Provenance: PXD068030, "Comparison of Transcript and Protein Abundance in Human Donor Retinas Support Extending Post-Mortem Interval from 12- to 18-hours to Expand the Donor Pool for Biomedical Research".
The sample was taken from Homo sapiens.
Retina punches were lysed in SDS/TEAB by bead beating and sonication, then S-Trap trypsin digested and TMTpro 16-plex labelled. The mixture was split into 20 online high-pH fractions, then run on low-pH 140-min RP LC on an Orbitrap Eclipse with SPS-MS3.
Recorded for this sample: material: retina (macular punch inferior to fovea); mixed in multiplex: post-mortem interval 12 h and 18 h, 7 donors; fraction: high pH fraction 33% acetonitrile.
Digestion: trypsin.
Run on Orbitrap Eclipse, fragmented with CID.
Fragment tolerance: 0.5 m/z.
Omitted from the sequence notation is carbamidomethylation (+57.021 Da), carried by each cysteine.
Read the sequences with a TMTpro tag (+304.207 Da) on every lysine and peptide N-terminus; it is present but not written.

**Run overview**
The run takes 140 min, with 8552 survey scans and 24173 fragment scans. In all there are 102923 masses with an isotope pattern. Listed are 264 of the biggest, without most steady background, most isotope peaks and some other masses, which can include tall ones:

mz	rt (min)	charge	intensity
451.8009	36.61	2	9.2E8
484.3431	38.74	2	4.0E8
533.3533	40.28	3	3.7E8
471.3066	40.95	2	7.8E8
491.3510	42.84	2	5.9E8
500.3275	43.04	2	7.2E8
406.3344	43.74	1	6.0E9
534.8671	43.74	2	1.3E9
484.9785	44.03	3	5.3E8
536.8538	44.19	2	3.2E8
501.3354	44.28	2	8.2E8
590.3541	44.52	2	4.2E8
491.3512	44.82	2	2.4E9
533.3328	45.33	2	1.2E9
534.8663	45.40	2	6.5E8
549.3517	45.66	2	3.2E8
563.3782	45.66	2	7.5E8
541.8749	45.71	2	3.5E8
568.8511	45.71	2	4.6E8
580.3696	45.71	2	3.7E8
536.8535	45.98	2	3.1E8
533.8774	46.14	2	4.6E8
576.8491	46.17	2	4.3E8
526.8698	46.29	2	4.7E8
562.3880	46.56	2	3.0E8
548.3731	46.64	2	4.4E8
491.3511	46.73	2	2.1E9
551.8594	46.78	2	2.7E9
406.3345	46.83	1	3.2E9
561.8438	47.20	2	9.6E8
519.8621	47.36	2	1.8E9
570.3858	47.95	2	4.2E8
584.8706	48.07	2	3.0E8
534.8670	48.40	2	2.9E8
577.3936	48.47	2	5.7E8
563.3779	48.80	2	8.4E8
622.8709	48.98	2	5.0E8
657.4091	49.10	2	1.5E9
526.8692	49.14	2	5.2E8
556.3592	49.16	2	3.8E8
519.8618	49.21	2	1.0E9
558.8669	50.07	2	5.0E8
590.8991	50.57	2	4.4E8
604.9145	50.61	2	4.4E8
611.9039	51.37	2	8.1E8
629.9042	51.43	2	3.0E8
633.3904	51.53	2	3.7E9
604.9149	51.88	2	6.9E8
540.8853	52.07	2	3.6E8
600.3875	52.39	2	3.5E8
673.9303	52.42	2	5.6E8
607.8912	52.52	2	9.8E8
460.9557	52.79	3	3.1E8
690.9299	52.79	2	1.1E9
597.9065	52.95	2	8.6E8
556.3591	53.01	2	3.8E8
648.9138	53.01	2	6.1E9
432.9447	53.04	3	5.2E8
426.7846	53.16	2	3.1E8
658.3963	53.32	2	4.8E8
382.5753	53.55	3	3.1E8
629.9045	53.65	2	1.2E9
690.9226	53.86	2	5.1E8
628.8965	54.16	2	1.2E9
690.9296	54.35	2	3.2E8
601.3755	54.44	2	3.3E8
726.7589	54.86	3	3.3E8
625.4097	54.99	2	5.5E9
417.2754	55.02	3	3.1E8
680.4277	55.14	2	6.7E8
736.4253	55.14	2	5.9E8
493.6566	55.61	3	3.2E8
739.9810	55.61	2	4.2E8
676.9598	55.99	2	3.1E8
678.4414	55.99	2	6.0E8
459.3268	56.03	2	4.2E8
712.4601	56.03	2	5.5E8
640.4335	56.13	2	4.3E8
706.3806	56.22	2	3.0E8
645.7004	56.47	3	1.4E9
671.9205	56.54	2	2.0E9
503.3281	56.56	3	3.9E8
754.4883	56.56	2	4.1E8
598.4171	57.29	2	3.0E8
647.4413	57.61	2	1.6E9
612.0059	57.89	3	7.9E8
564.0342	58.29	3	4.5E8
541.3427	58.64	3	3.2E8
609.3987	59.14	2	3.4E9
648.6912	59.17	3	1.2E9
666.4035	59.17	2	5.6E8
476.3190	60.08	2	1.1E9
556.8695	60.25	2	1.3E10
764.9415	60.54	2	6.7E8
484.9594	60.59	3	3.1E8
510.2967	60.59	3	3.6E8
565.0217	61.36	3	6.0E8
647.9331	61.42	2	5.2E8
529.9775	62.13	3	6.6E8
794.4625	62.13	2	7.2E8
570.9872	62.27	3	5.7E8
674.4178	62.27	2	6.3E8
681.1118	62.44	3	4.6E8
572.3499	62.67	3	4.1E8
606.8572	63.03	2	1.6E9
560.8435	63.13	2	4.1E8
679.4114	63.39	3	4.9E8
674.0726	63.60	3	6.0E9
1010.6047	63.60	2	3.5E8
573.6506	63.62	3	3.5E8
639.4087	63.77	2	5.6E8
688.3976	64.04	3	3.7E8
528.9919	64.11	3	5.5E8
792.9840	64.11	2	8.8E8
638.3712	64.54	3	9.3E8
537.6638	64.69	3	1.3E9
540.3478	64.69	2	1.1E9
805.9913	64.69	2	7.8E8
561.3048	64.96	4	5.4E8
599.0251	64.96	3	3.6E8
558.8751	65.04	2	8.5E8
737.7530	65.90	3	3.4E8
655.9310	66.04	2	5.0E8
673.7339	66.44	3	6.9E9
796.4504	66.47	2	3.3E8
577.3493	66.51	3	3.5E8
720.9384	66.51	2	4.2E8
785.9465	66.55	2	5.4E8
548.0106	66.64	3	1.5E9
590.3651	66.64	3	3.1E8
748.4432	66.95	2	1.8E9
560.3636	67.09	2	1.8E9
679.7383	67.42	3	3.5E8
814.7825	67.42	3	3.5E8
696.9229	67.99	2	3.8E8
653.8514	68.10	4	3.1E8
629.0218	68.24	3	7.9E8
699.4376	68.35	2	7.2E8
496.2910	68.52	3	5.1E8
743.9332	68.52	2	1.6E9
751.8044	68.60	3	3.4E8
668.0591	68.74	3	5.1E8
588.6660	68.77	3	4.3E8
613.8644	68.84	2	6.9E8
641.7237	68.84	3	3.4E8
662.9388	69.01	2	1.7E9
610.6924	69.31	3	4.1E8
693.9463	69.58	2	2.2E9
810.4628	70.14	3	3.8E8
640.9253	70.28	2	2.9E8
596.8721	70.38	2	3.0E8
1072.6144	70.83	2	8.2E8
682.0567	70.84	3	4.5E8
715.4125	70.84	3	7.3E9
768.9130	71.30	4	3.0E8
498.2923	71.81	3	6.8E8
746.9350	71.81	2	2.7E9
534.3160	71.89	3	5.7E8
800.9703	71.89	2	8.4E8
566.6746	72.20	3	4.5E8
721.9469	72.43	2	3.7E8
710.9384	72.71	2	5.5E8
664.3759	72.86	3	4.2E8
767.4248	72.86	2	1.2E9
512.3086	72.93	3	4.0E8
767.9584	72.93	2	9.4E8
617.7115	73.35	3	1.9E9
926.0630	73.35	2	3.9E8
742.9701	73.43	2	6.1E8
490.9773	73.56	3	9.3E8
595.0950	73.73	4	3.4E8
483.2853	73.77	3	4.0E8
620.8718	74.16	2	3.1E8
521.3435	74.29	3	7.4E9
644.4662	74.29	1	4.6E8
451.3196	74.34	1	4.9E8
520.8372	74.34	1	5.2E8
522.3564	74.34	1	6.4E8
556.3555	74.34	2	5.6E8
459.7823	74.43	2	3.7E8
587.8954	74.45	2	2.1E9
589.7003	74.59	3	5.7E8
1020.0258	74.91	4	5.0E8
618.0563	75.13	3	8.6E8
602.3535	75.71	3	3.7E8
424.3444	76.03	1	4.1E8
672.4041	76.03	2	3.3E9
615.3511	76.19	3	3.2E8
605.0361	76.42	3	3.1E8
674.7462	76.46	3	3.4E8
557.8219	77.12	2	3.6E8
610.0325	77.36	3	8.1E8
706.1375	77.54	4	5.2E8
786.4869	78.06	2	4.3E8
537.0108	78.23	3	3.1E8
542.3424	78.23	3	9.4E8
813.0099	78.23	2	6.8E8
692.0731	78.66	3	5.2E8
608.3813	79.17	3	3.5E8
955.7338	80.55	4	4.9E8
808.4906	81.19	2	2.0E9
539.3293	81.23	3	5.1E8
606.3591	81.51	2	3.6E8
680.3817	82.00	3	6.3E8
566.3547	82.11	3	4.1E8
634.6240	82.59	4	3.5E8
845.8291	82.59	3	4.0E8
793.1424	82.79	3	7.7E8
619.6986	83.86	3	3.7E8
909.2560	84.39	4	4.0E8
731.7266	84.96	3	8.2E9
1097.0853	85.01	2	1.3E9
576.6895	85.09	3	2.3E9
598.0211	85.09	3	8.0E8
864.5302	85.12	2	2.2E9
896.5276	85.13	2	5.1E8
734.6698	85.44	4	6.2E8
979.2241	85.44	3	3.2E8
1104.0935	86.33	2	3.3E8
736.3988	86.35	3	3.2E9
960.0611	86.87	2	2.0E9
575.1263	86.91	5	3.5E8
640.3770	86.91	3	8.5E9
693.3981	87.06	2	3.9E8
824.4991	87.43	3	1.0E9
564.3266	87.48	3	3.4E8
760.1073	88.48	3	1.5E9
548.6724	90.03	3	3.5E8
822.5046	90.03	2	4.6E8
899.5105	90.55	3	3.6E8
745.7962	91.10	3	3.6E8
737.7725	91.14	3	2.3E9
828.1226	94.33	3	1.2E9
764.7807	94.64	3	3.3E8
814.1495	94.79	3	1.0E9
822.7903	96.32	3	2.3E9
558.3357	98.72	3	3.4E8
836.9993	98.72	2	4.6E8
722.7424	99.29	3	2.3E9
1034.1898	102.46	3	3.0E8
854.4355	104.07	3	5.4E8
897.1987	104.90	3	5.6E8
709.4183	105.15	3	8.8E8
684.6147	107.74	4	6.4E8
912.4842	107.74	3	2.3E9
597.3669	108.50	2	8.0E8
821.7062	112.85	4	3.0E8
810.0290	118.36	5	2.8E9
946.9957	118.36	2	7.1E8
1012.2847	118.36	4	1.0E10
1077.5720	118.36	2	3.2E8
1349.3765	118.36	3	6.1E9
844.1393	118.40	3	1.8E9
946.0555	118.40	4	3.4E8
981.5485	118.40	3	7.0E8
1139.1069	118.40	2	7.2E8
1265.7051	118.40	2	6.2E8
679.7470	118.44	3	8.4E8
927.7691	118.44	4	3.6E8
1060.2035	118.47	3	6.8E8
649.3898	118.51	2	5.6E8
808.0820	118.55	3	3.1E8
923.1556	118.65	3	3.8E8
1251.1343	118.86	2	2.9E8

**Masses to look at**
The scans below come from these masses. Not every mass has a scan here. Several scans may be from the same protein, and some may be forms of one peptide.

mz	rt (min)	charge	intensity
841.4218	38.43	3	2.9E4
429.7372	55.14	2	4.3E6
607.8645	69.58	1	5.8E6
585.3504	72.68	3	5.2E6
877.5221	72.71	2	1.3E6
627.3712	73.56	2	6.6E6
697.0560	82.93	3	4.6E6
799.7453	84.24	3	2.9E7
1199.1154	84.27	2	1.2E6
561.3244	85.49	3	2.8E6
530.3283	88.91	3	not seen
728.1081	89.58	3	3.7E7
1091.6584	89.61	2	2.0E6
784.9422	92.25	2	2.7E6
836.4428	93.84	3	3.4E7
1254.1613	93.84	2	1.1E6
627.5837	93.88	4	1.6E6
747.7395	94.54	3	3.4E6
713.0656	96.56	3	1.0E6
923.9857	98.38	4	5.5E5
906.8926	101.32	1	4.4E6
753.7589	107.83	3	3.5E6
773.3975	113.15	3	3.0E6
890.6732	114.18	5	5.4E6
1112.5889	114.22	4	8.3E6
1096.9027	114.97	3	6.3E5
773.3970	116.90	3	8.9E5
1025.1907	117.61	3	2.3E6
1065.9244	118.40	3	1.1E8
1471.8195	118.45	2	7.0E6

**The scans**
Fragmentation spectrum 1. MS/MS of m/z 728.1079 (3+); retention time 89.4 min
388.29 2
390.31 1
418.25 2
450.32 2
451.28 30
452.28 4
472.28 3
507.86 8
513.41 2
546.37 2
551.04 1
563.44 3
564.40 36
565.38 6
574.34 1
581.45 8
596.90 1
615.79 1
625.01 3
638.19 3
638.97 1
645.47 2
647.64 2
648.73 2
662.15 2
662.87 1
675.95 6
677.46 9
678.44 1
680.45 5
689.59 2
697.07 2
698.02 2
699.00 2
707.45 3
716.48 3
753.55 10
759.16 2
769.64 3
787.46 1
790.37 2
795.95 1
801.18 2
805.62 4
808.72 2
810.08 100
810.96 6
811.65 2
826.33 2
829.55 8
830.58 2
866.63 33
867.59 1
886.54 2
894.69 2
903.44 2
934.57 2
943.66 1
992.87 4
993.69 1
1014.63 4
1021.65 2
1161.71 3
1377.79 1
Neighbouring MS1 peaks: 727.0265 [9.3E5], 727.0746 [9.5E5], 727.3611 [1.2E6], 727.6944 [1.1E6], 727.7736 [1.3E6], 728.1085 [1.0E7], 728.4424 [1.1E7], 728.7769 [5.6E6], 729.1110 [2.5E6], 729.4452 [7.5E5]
Ranking:
1. IGVAAIGGAFSEQILK: near certain
Source protein: NADP-dependent malic enzyme (ME1, P48163)
Fragment ions:
mz,ion
810.08,b14++
564.40,y2
866.63,b15++
451.28,y1
753.55,b13++
677.46,y3
507.86,b9++
581.45,b10++
829.55,b6
565.38,y2 isotope
680.45,b12-H2O++
452.28,y1 isotope
1014.63,b9
805.62,y4
625.01,b11++
1161.71,b10
472.28,b8++
716.48,b5
769.64,y12++
1021.65,y6
801.18,b14-H2O++
830.58,b6 isotope
678.44,y3 isotope
1377.79,b12

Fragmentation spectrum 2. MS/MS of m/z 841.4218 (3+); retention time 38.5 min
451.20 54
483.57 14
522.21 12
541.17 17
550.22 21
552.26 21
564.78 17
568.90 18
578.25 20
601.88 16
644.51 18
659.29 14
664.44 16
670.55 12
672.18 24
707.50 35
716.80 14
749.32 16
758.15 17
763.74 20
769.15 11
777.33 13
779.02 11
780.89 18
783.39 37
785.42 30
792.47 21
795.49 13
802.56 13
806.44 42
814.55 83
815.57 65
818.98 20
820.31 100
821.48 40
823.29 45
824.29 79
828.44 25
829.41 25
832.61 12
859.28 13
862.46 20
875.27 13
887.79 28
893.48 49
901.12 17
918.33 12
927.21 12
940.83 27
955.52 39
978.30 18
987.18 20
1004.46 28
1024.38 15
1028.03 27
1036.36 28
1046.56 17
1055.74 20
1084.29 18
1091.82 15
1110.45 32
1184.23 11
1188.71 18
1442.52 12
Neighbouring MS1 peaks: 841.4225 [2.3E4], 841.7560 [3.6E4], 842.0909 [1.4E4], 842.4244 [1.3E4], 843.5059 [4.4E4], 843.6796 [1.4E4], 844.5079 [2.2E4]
Ranking:
1. EIYSHM[Oxidation]TCATDTQNVK: near certain
Source protein: Guanine nucleotide-binding protein G(t) subunit alpha-1 (GNAT1, P11488) (or a close relative)
Fragment ions:
mz,ion
451.20,y1
893.48,y5
806.44,b11-H2O++
707.50,b9++
672.18,b8++
550.22,y2
792.47,y4
987.18,b14++
541.17,b6++
758.15,b10++
664.44,y3

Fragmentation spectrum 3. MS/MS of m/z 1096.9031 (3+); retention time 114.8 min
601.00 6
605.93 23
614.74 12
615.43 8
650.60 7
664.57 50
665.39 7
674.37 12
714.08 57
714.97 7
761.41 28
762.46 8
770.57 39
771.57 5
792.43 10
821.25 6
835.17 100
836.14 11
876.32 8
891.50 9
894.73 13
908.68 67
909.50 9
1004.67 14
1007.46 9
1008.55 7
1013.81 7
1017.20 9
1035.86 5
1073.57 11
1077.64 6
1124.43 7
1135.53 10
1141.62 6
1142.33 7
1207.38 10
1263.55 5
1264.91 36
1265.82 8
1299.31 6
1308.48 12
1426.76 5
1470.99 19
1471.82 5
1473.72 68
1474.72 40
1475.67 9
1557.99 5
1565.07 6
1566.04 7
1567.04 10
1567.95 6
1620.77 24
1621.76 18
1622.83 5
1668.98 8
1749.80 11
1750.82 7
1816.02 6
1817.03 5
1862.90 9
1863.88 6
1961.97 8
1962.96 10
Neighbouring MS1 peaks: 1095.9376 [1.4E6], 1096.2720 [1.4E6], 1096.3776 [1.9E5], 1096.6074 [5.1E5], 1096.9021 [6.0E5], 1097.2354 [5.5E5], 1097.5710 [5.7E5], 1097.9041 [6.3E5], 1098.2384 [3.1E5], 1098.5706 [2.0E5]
Ranking:
1. EVMQVLSHVVLEFPLQQMDSPLDSSR: near certain
Source protein: Translation initiation factor eIF2B subunit epsilon (EIF2B5, Q13144)
Fragment ions:
mz,ion
835.17,b12++
1473.72,y13
908.68,b13++
714.08,b10++
664.57,b9++
1474.72,y13 isotope
770.57,b11++
1264.91,b19++
761.41,y7
1620.77,y14
1470.99,b23++
1621.76,y14 isotope
1004.67,b6 or b15-H2O++
614.74,b8++
1308.48,b20++
674.37,y6
1073.57,b7-H2O
1749.80,y15
792.43,b4
1962.96,y17 isotope
1207.38,b18++
1135.53,y10
891.50,b5
1862.90,y16
1007.46,y9
1961.97,y17
762.46,y7 isotope
876.32,y8
1668.98,b12
1750.82,y15 isotope
1013.81,b15++
1008.55,y9 isotope
1816.02,b13
1141.62,b17++
1863.88,y16 isotope
1077.64,b16++
1299.31,b20-H2O++
1817.03,b13 isotope
1263.55,y11
1557.99,b25++
1426.76,b10

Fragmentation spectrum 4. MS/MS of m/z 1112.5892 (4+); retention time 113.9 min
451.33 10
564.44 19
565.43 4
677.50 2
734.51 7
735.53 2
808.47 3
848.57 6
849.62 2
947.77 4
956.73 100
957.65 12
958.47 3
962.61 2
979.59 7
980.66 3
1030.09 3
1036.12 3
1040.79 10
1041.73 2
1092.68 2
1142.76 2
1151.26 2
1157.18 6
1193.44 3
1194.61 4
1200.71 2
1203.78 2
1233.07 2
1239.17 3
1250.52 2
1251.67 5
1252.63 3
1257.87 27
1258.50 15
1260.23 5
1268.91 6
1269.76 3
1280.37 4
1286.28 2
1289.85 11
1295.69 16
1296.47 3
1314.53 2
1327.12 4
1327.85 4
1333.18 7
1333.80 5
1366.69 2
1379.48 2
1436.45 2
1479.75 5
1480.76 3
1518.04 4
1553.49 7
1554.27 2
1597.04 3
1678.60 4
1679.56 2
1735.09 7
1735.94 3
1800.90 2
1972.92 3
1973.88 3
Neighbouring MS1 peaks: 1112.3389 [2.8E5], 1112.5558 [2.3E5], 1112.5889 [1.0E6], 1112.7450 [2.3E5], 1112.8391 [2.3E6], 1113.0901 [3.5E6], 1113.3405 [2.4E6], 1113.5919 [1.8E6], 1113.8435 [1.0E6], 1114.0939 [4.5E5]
Ranking:
1. GDFLASLENDIKPAFGTNQEDYASYIMNGIIK: near certain
Source protein: Vesicle-fusing ATPase (NSF, P46459)
Fragment ions:
mz,ion
956.73,b12++
564.44,y2
1040.79,b14++
451.33,y1
734.51,y4
979.59,y6
1553.49,b23++
1735.09,b26++
1268.91,y20++
848.57,y5
1479.75,b11
1251.67,b9
1678.60,b25++
565.43,y2 isotope
1518.04,b22++
1597.04,b24++
980.66,y6 isotope
1193.44,b17++
1480.76,b11 isotope
808.47,b5
1252.63,b9 isotope
962.61,y6-NH3
1436.45,b21++
677.50,y3
849.62,y5 isotope
1366.69,b10
1092.68,y7
735.53,y4 isotope

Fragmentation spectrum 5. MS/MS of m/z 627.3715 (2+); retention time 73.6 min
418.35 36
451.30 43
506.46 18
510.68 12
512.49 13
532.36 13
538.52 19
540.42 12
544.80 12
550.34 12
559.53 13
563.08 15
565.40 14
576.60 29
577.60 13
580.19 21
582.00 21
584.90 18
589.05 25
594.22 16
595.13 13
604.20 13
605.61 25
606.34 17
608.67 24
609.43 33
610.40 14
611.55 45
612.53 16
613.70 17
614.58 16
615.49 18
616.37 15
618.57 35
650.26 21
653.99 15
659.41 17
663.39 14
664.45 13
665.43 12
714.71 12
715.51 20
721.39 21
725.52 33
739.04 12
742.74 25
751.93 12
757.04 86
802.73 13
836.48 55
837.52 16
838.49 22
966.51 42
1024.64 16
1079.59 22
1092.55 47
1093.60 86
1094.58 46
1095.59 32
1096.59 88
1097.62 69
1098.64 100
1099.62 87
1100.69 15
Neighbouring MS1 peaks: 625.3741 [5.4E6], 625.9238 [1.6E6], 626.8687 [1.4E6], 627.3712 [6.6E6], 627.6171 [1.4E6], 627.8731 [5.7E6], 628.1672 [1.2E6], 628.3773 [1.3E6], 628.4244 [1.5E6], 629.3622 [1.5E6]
Ranking:
1. LFCLQLR: very likely
Source protein: Myeloid cell nuclear differentiation antigen (MNDA, P41218)
Fragment ions:
mz,ion
836.48,y6
966.51,b5
418.35,b1
618.57,precursor-H2O++
725.52,b3
838.49,b4
1079.59,b6
837.52,y6 isotope
565.40,b2

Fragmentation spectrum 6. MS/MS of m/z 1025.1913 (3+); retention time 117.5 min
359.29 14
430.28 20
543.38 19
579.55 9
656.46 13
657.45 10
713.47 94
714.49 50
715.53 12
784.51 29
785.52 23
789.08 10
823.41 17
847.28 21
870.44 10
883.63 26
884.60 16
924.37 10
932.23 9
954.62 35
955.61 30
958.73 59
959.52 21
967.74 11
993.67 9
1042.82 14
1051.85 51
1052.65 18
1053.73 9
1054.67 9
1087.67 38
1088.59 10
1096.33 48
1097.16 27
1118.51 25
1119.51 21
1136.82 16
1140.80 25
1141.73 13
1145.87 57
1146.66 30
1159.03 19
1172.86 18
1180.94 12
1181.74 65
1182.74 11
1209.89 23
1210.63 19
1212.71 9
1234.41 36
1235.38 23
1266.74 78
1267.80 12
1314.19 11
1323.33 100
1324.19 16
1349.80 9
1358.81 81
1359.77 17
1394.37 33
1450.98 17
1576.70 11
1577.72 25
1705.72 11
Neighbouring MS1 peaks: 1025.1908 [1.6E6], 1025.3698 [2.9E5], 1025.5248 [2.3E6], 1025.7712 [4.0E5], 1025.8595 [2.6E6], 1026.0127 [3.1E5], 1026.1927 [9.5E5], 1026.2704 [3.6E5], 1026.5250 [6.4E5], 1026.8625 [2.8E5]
Ranking:
1. NQYCTFN[Deamidated]DDIQGTASVAVAGLLAALR: toss-up
2. N[Deamidated]QYCTFNDDIQGTASVAVAGLLAALR: long shot
These differ only in where the modification sits.
Source protein: NADP-dependent malic enzyme (ME1, P48163)
Fragment ions (top candidate):
mz,ion
713.47,y7
958.73,b14-H2O++
1145.87,b18++
1051.85,y21++ or b16-H2O++
714.49,y7 isotope
1096.33,b17++
954.62,y10
784.51,y8
883.63,y9
1140.80,y12
1118.51,b6
1209.89,b20++
1119.51,b6 isotope
430.28,y4
543.38,y5
884.60,y9 isotope
359.29,y3
1141.73,y12 isotope
656.46,y6
1180.94,b19++
1576.70,b10
967.74,b14++
870.44,b4
932.23,b13++
1053.73,y11

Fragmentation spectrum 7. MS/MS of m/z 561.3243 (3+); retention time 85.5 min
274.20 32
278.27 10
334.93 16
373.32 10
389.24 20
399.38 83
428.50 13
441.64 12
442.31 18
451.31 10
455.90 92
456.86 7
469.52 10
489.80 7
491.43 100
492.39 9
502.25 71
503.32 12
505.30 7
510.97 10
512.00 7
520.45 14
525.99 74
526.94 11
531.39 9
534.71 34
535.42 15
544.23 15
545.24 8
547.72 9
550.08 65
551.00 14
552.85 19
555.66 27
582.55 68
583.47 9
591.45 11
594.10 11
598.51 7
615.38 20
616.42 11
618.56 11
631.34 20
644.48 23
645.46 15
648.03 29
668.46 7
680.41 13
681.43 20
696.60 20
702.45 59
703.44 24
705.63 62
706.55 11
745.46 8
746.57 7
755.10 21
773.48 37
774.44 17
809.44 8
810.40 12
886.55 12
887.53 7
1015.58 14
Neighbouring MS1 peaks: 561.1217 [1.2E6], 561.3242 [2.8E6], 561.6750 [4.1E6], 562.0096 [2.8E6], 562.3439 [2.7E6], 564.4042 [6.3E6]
Ranking:
1. ILLTQENPFFR: toss-up
Source protein: RNA cytosine C(5)-methyltransferase NSUN2 (NSUN2, Q08J23), if the peptide is right
Fragment ions:
mz,ion
502.25,b6++
550.08,b7-H2O++
555.66,precursor-H2O+++
644.48,b3
680.41,y5
428.50,b5-H2O++
451.31,y3-H2O
469.52,y7++
531.39,b2
745.46,b4
809.44,y6
598.51,b8-H2O++

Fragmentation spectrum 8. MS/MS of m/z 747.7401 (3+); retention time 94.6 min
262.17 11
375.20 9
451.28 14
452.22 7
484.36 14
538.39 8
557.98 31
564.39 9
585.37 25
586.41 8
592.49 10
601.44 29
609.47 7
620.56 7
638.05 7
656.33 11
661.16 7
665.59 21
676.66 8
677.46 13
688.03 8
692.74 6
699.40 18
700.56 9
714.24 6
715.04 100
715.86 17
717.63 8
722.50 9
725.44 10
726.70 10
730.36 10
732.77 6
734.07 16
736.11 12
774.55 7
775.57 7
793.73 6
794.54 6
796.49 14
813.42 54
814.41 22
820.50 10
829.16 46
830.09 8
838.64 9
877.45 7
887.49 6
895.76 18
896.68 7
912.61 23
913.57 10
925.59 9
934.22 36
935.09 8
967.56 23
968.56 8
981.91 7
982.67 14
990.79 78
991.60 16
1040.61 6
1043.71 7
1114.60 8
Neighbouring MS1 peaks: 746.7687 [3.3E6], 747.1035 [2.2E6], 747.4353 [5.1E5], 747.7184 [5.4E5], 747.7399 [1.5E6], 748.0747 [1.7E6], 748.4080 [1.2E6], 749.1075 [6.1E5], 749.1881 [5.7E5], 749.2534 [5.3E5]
Ranking:
1. FLCLEFSQVNNPLISR: near certain
Source protein: 2-methoxy-6-polyprenyl-1,4-benzoquinol methylase, mitochondrial (COQ5, Q5HYK3)
Fragment ions:
mz,ion
715.04,b9++
990.79,b14++
813.42,y7
829.16,b11++
934.22,b13++
557.98,b6++
601.44,b7++
585.37,y5
912.61,y8
967.56,b5
814.41,y7 isotope
665.59,b8++
895.76,y15++
699.40,y6
796.49,y7-NH3
262.17,y2
656.33,b8-H2O++
913.57,y8 isotope
725.44,b3
820.50,b4-H2O
375.20,y3
564.39,y10++
700.56,y6 isotope
838.64,b4 or y14++
968.56,b5 isotope
586.41,y5 isotope
1114.60,b6
638.05,y11++
877.45,b12++
1040.61,y9

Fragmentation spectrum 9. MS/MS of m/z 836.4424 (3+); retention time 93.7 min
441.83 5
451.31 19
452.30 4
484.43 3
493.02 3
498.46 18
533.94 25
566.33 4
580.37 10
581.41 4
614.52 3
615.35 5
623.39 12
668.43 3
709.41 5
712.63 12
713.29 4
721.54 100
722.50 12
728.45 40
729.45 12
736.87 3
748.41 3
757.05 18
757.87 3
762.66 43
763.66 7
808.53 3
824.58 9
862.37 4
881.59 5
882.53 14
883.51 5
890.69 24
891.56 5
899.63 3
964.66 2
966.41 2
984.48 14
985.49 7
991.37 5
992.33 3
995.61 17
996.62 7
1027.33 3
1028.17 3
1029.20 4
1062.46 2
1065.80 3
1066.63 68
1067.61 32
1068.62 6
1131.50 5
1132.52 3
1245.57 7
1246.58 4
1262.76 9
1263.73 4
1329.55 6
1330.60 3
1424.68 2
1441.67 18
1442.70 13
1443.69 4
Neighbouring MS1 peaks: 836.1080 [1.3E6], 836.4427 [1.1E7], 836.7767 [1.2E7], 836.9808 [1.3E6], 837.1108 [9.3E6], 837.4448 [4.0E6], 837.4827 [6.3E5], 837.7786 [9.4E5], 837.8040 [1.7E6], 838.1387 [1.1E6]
Ranking:
1. FYLPGLAPVNFCDEEK: near certain
Source protein: Transmembrane 9 superfamily member 2 (TM9SF2, Q99805)
Fragment ions:
mz,ion
721.54,y9++
1066.63,b7
762.66,b11++
728.45,b3
1067.61,b7 isotope
533.94,b7++
890.69,y13++
451.31,y1
1441.67,y9
498.46,b6++
757.05,y10++
995.61,b6
984.48,y5
882.53,b5
1442.70,y9 isotope
729.45,b3 isotope
580.37,y2
1262.76,b9
824.58,y4
985.49,y5 isotope
996.62,b6 isotope
1245.57,y7
1131.50,y6
615.35,b2
883.51,b5 isotope
709.41,y3
566.33,y6++
1246.58,y7 isotope
1263.73,b9 isotope
581.41,y2 isotope
1132.52,y6 isotope
966.41,y5-H2O
1424.68,y9-NH3
964.66,b14++

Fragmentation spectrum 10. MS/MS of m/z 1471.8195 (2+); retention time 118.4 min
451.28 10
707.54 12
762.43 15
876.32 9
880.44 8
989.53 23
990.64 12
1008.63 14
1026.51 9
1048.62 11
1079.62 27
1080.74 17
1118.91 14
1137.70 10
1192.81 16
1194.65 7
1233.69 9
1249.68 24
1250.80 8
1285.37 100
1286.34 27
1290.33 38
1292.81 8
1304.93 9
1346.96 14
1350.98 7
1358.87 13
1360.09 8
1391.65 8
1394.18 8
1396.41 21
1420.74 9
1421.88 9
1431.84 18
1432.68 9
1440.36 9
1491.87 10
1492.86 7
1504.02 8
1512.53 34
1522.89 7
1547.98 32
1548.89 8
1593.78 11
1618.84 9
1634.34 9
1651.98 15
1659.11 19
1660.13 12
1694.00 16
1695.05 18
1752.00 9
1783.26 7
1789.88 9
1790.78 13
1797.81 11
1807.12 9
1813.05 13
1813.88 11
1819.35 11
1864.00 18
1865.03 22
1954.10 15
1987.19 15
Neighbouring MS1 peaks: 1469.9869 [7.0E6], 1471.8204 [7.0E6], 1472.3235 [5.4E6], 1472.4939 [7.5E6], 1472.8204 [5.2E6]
Ranking:
1. QITDNIFLTTAEVIAQQVSDK: near certain
Source protein: NADP-dependent malic enzyme (ME1, P48163)
Fragment ions:
mz,ion
1079.62,y7
1249.68,b8
989.53,b6
1865.03,b14 isotope
1695.05,y13 isotope
1864.00,b14
1080.74,y7 isotope
1192.81,y8
1694.00,y13
1651.98,b12
762.43,b4
1954.10,y15
1008.63,y6
990.64,b6 isotope
1491.87,y11
451.28,y1
1420.74,y10
1807.12,y14
1421.88,y10 isotope
1250.80,b8 isotope
880.44,y5
1522.89,b11
1492.86,y11 isotope

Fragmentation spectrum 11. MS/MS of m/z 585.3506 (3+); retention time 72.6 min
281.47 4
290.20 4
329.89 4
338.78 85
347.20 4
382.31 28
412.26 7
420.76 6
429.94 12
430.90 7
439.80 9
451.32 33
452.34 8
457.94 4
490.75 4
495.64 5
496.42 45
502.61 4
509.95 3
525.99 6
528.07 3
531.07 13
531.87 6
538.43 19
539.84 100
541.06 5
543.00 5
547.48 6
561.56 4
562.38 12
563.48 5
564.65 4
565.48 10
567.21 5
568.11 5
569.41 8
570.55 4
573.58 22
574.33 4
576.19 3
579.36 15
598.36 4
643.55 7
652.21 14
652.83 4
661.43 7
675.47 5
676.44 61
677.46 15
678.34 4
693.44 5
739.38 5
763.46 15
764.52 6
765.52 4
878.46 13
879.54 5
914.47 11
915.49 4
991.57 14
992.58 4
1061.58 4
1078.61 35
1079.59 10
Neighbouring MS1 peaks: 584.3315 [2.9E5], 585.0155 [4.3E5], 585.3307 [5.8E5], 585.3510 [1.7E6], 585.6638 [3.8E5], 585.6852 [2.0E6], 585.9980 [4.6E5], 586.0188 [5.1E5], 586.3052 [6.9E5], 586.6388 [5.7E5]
Ranking:
1. EMISLLSPQK: near certain
Source protein: Afadin- and alpha-actinin-binding protein (SSX2IP, Q9Y2D8)
Fragment ions:
mz,ion
539.84,b7++
338.78,y3++
676.44,y3
496.42,b6++
1078.61,b7
451.32,y1
382.31,y4++
763.46,y4
677.46,y3 isotope
579.36,y2
991.57,b6
878.46,b5
531.07,b7-H2O++
562.38,y2-NH3
429.94,y5-H2O++
1079.59,b7 isotope
439.80,b5++
452.34,y1 isotope
764.52,y4 isotope
879.54,b5 isotope
563.48,y2-NH3 isotope
290.20,y2++
992.58,b6 isotope

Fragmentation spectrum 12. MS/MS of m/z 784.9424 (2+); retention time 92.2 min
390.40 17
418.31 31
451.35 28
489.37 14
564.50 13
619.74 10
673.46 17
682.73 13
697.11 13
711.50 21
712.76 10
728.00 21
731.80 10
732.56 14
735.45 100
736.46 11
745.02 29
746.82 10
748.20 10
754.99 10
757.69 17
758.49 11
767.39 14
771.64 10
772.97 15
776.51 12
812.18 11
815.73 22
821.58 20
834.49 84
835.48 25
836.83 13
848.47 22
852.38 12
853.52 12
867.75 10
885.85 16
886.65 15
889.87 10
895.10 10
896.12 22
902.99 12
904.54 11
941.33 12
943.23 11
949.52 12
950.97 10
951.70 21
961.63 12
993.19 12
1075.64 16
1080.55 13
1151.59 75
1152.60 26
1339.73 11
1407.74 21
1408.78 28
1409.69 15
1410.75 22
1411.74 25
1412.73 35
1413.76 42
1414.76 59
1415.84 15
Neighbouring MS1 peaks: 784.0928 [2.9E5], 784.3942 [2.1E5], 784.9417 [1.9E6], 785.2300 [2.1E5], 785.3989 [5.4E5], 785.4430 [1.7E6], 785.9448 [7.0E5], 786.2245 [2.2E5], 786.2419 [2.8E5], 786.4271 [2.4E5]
Ranking:
1. IAMDILNYVGR: near certain
Source protein: Afadin- and alpha-actinin-binding protein (SSX2IP, Q9Y2D8)
Fragment ions:
mz,ion
735.45,b4
834.49,y7
1151.59,y10
418.31,b1
1152.60,y10 isotope
835.48,y7 isotope
848.47,b5
390.40,a1
1075.64,b7
489.37,b2
1080.55,y9
949.52,y8
961.63,b6
736.46,b4 isotope

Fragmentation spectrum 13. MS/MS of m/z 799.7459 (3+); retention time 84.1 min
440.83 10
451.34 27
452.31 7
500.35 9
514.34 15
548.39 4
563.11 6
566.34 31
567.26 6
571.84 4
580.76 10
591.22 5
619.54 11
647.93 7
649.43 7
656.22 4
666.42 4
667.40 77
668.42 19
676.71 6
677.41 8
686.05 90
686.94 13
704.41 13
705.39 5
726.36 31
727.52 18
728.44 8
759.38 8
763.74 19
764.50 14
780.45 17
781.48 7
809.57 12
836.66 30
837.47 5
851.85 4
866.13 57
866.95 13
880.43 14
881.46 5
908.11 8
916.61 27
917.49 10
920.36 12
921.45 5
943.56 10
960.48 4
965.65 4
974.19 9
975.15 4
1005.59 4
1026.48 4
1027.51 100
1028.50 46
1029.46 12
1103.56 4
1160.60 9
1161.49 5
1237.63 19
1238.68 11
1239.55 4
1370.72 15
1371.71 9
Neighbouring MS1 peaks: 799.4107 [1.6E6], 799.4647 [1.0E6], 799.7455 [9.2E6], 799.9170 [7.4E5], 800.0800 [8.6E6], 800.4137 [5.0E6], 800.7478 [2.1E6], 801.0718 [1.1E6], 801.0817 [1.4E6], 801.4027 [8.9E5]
Ranking:
1. FCNPGFPIGCYITDK: near certain
Source protein: Transmembrane 9 superfamily member 2 (TM9SF2, Q99805)
Fragment ions:
mz,ion
1027.51,b6
686.05,y9++
667.40,y3
866.13,b12++
1028.50,b6 isotope
566.34,y2
726.36,b3
836.66,y12++
451.34,y1
916.61,b13++
668.42,y3 isotope
1237.63,b8
727.52,b3 isotope
780.45,y4
1370.72,y9
514.34,b6++
880.43,b5
809.57,b11++
1238.68,b8 isotope
619.54,b8++
440.83,b5++
580.76,y7++
943.56,y5
1160.60,y7
1371.71,y9 isotope
974.19,b14++
759.38,y10++
649.43,y3-H2O
452.31,b1
647.93,b9++
781.48,y4 isotope
567.26,y2 isotope
881.46,b5 isotope
1161.49,y7 isotope
571.84,y7-H2O++
1103.56,y6
548.39,y2-H2O

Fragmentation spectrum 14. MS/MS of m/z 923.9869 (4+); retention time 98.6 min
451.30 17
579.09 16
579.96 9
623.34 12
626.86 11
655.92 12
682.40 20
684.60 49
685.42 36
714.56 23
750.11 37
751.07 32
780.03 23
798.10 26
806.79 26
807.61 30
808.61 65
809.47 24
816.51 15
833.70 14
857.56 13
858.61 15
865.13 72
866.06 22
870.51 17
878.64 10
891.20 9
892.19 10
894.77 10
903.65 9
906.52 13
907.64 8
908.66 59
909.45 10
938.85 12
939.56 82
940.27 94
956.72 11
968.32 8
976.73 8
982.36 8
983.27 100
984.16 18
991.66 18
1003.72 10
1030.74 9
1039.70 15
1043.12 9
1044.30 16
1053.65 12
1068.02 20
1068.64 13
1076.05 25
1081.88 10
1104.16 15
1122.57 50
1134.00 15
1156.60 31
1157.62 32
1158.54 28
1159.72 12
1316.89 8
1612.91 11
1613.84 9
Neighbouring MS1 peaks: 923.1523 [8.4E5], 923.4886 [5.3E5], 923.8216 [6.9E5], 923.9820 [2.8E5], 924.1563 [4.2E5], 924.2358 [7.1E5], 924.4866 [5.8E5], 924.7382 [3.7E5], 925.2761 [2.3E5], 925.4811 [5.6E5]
Ranking:
1. M[Oxidation]VMPSWFDLMGLSPDAPEDEAGIKK: toss-up
2. MVM[Oxidation]PSWFDLMGLSPDAPEDEAGIKK: long shot
These differ only in where the modification sits.
Source protein: Acyl-protein thioesterase 2 (LYPLA2, O95372)
Fragment ions (top candidate):
mz,ion
983.27,y13++
939.56,y12++
865.13,b12++
808.61,b11++
908.66,b13++
798.10,y9++
1068.02,y15++
682.40,b3
451.30,y1
1134.00,y16++
1039.70,y14++
833.70,y10++
655.92,y13+++
1053.65,y4
626.86,y12+++
891.20,y11++
1030.74,y14-H2O++

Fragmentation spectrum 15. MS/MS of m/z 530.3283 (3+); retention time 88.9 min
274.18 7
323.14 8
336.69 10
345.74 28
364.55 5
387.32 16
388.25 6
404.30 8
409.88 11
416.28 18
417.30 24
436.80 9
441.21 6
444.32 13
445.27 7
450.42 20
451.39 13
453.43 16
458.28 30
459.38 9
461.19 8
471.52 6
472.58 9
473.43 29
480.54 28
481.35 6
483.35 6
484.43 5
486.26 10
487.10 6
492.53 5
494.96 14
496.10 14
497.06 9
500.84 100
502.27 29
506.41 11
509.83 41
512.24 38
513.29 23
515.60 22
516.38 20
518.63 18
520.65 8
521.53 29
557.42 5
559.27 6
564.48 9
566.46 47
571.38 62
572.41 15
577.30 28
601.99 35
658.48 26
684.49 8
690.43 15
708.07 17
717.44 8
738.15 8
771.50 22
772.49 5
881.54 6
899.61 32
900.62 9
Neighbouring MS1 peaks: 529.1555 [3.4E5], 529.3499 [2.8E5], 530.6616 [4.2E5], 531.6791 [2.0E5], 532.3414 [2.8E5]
Ranking:
1. GNTLQSILAIVR: near certain
Source protein: Guanine nucleotide-binding protein G(t) subunit alpha-1 (GNAT1, P11488)
Fragment ions:
mz,ion
500.84,b7-H2O++
571.38,y5
566.46,b8++
509.83,b7++
601.99,b9++
899.61,y8
458.28,y4
577.30,b3
658.48,b10++
771.50,y7
450.42,y8++
708.07,b11++
387.32,y3
453.43,b6++
572.41,y5 isotope
690.43,b4
444.32,b6-H2O++
900.62,y8 isotope
459.38,y4 isotope
684.49,y6
274.18,y2
881.54,y8-H2O
388.25,y3 isotope
559.27,b3-H2O
772.49,y7 isotope

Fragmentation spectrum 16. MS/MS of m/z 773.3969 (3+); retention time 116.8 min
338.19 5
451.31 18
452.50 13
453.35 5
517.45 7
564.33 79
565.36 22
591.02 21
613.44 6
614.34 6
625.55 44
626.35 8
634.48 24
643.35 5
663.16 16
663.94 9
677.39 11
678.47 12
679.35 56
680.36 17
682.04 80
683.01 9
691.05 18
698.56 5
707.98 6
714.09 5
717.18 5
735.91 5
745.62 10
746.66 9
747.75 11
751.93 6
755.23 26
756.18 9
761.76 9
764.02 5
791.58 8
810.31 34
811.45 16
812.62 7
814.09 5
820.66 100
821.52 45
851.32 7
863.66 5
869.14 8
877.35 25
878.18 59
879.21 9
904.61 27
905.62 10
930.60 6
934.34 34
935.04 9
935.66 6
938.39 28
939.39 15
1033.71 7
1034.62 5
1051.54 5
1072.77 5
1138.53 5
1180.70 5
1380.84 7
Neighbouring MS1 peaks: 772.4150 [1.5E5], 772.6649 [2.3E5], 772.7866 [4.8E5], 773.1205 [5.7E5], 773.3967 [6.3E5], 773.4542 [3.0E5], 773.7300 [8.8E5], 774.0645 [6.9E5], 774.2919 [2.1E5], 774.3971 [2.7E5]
Ranking:
1. LLM[Oxidation]LIEM[Oxidation]SLQMDPEYR: near certain
Source protein: Vesicle-fusing ATPase (NSF, P46459)
Fragment ions:
mz,ion
820.66,b11++
682.04,b9-H2O++
564.33,y4
878.18,b12++
679.35,y5
625.55,b8-H2O++
810.31,y6
938.39,y7
904.61,b5
755.23,b10++
634.48,b8++ or y10-H2O++
565.36,y4 isotope
591.02,b7++
691.05,b9++
680.36,y5 isotope
811.45,y6 isotope
939.39,y7 isotope
678.47,b3
905.62,b5 isotope
791.58,b4
869.14,b12-H2O++
1033.71,b6
1380.84,b9
707.98,y11++
1180.70,b7
1034.62,b6 isotope
338.19,y2
643.35,y10++
1072.77,b15++
1051.54,y8
1138.53,y9

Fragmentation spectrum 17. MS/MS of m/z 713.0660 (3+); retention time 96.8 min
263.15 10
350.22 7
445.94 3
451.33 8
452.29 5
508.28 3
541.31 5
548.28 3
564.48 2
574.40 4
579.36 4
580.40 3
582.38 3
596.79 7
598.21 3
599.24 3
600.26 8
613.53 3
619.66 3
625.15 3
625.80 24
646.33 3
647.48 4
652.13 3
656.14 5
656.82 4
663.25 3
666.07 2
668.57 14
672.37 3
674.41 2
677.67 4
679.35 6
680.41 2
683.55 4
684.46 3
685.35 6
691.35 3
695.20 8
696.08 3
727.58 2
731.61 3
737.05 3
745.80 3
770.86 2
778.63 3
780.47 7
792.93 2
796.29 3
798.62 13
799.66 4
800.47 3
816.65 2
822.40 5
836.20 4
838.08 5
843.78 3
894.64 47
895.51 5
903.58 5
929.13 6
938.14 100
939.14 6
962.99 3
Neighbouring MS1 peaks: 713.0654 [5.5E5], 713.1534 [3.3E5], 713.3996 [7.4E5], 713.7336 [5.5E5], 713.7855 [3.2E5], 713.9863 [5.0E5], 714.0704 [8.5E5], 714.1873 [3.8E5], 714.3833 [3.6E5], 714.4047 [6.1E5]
Ranking: unassigned

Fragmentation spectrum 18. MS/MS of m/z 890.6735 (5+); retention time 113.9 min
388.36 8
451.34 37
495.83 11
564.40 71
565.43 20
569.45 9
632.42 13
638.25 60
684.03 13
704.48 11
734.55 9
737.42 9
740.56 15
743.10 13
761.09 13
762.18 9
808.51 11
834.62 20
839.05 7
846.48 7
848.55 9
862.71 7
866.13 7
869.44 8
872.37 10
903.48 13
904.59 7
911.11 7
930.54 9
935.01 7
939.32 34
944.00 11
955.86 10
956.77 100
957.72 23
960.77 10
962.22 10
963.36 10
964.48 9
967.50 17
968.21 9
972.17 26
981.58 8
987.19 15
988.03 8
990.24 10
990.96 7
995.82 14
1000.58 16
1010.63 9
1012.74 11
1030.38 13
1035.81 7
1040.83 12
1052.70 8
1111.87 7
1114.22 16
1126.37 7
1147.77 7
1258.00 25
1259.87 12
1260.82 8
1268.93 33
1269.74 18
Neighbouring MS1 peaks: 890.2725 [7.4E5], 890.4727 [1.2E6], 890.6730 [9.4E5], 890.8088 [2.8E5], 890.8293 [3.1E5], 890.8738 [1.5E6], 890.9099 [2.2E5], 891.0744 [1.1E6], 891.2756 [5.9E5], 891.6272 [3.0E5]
Ranking:
1. GDFLASLENDIKPAFGTNQEDYASYIMNGIIK at M+2: very likely
Source protein: Vesicle-fusing ATPase (NSF, P46459)
Fragment ions:
mz,ion
956.77,b12++
564.40,y2
451.34,y1
1268.93,y20++
565.43,y2 isotope
1114.22,b15++
1040.83,b14++
808.51,b5
734.55,y4
848.55,y5
737.42,b4
846.48,y12++
911.11,y13++

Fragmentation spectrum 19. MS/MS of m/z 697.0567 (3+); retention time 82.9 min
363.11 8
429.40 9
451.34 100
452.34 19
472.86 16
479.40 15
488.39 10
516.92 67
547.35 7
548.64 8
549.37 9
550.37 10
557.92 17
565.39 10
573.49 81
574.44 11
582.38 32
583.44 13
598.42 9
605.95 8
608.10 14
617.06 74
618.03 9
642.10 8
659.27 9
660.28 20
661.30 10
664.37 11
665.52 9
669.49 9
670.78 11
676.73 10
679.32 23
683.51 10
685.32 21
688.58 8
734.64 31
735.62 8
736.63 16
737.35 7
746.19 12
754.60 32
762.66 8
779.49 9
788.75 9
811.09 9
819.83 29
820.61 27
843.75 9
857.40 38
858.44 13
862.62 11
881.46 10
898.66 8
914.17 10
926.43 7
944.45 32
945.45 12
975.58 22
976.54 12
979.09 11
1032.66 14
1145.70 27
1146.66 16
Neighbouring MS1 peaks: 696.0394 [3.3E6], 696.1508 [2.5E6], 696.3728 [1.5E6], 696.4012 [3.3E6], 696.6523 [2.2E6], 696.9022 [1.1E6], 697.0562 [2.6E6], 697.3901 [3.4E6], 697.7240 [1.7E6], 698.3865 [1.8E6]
Ranking:
1. EILTTLGLSCDMK: near certain
Source protein: Biotin--protein ligase (HLCS, P50747)
Fragment ions:
mz,ion
451.34,y1
573.49,b8++
617.06,b9++
516.92,b7++
857.40,y4
582.38,y2
944.45,y5
754.60,b11++
1145.70,b8
679.32,y3-H2O
975.58,b6
452.34,y1 isotope
557.92,y7++
472.86,y5++
1146.66,b8 isotope
1032.66,b7
583.44,y2 isotope
858.44,y4 isotope
945.45,y5 isotope
976.54,b6 isotope
488.39,b6++
811.09,b12-H2O++
429.40,y4++
547.35,b2
926.43,y5-H2O

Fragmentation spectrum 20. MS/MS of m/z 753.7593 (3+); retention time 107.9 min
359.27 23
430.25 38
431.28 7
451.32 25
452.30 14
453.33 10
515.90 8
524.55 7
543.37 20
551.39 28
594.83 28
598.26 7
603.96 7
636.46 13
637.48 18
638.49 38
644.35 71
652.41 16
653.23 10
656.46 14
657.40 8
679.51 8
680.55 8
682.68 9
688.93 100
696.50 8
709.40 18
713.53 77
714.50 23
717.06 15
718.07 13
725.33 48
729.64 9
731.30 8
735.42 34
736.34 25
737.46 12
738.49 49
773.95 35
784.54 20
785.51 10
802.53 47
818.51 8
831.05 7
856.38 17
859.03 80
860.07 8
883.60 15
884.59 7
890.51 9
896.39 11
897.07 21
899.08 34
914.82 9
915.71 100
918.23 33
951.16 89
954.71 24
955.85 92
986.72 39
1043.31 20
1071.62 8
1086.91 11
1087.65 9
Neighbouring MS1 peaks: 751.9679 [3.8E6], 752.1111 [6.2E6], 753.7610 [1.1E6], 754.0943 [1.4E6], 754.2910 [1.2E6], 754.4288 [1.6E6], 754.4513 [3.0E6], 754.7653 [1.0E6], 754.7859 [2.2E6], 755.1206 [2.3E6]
Ranking:
1. NDDIQGTASVAVAGLLAALR: toss-up
2. NDDIQGTASVAVAGILAALR: long shot
The I/L forms fit the peaks equally well.
Source protein: NADP-dependent malic enzyme (ME1, P48163) (or a close relative)
Fragment ions (top candidate):
mz,ion
688.93,b11++
915.71,b16++
951.16,b17++
859.03,b15++
713.53,y7
644.35,b10-H2O++
738.49,b12++
802.53,b14++
986.72,b18++
430.25,y4
638.49,y6-H2O
773.95,b13++
954.71,y10
714.50,y7 isotope
359.27,y3
543.37,y5
784.54,y8
1043.31,b19++
883.60,y9
656.46,y6
785.51,y8 isotope
729.64,b12-H2O++
890.51,b5
657.40,y6 isotope
696.50,y7-NH3
431.28,y4 isotope
884.59,y9 isotope
603.96,b9++

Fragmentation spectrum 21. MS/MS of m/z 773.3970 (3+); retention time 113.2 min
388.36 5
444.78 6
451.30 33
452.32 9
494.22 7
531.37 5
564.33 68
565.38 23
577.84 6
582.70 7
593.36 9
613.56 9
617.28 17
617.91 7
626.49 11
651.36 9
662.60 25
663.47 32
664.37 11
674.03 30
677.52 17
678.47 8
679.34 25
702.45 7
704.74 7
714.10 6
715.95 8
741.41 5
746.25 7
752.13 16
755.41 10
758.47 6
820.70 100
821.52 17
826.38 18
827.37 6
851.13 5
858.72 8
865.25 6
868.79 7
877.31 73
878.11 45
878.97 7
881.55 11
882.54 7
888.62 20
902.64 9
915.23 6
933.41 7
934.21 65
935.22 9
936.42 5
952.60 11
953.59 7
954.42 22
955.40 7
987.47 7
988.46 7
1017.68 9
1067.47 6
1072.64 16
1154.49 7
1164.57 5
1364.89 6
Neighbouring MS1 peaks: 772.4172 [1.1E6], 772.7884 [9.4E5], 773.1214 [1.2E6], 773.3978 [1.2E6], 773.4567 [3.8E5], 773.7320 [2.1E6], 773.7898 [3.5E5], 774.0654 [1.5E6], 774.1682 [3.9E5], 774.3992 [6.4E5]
Same precursor as scan 16, but 4 min earlier. A modification may sit on another residue here, which would move the fragments between the two sites. Recurring here: that scan's b11++, b15++, y4 and y5.
Ranking:
1. LLMLIEM[Oxidation]SLQM[Oxidation]DPEYR: near certain
Source protein: Vesicle-fusing ATPase (NSF, P46459)
Fragment ions:
mz,ion
820.70,b11++
564.33,y4
674.03,b9-H2O++
679.34,y5
662.60,b3
565.38,y4 isotope
954.42,y7
888.62,b5
826.38,y6
1072.64,b15++
626.49,b8++
1017.68,b6
651.36,y10++
715.95,y11++
1154.49,y9
955.40,y7 isotope
1364.89,b9
1067.47,y8
577.84,y9++
827.37,y6 isotope
1164.57,b7
531.37,b2

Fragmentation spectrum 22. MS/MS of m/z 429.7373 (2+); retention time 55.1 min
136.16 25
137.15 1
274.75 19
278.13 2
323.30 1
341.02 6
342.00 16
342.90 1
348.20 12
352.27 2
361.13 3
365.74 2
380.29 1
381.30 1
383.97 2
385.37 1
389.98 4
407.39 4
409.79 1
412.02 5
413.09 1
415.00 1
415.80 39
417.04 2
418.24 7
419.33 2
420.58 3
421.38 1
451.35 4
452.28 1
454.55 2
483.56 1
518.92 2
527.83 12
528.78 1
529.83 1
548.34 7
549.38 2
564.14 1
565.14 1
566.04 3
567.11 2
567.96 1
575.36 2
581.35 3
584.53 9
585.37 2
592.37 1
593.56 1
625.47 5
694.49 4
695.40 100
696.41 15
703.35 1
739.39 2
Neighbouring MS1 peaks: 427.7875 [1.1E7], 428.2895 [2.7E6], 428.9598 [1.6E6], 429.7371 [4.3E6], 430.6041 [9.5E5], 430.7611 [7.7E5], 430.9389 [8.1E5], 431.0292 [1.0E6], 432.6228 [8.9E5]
Ranking: no reliable match

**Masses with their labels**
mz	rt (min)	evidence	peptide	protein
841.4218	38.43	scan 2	EIYSHM[Oxidation]TCATDTQNVK	GNAT1 (or a close relative)
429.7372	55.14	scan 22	unassigned	-
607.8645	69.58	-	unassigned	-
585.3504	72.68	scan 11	EMISLLSPQK	SSX2IP
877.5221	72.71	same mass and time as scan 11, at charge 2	EMISLLSPQK	SSX2IP
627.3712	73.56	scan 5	LFCLQLR	MNDA
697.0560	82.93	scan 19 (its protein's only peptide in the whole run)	EILTTLGLSCDMK	HLCS (rests on one peptide)
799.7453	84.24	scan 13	FCNPGFPIGCYITDK	TM9SF2
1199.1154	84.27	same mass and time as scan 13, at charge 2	FCNPGFPIGCYITDK	TM9SF2
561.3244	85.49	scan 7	ILLTQENPFFR (uncertain)	NSUN2, if the peptide is right
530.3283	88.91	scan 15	GNTLQSILAIVR	GNAT1
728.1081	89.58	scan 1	IGVAAIGGAFSEQILK	ME1
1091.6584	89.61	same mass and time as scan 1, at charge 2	IGVAAIGGAFSEQILK	ME1
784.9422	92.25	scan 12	IAMDILNYVGR	SSX2IP
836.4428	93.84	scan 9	FYLPGLAPVNFCDEEK	TM9SF2
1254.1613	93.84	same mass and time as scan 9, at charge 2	FYLPGLAPVNFCDEEK	TM9SF2
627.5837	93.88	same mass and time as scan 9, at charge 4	FYLPGLAPVNFCDEEK	TM9SF2
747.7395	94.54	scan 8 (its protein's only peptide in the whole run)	FLCLEFSQVNNPLISR	COQ5 (rests on one peptide)
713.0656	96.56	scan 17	unassigned	-
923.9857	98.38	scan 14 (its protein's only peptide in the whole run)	M[Oxidation]VMPSWFDLMGLSPDAPEDEAGIKK (site uncertain)	LYPLA2 (rests on one peptide)
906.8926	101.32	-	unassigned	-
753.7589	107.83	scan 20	NDDIQGTASVAVAGLLAALR (I or L uncertain)	ME1 (or a close relative)
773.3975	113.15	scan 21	LLMLIEM[Oxidation]SLQM[Oxidation]DPEYR	NSF
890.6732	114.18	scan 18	GDFLASLENDIKPAFGTNQEDYASYIMNGIIK at M+2	NSF
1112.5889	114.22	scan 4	GDFLASLENDIKPAFGTNQEDYASYIMNGIIK	NSF
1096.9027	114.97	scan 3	EVMQVLSHVVLEFPLQQMDSPLDSSR	EIF2B5
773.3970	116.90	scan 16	LLM[Oxidation]LIEM[Oxidation]SLQMDPEYR	NSF
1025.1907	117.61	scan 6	NQYCTFN[Deamidated]DDIQGTASVAVAGLLAALR (site uncertain)	ME1
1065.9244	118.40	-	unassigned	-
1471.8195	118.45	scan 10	QITDNIFLTTAEVIAQQVSDK	ME1

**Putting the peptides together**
- Scans 1, 6, 10 and 20: 4 peptides of NADP-dependent malic enzyme (ME1, P48163). These scans cover residues 261-286, 377-392 and 472-492 of its 572 residues. 1 of the peptides could also come from a close relative.
- Scans 2 and 15: 2 peptides of Guanine nucleotide-binding protein G(t) subunit alpha-1 (GNAT1, P11488). These scans cover residues 71-82 and 314-329 of its 350 residues. 1 of the peptides could also come from a close relative.
- Scans 4, 16, 18 and 21: 2 peptides of Vesicle-fusing ATPase (NSF, P46459). These scans cover residues 478-509 and 710-725 of its 744 residues.
- Scans 9 and 13: 2 peptides of Transmembrane 9 superfamily member 2 (TM9SF2, Q99805). These scans cover residues 36-51 and 173-187 of its 663 residues.
- Scans 11 and 12: 2 peptides of Afadin- and alpha-actinin-binding protein (SSX2IP, Q9Y2D8). These scans cover residues 224-234 and 287-296 of its 614 residues.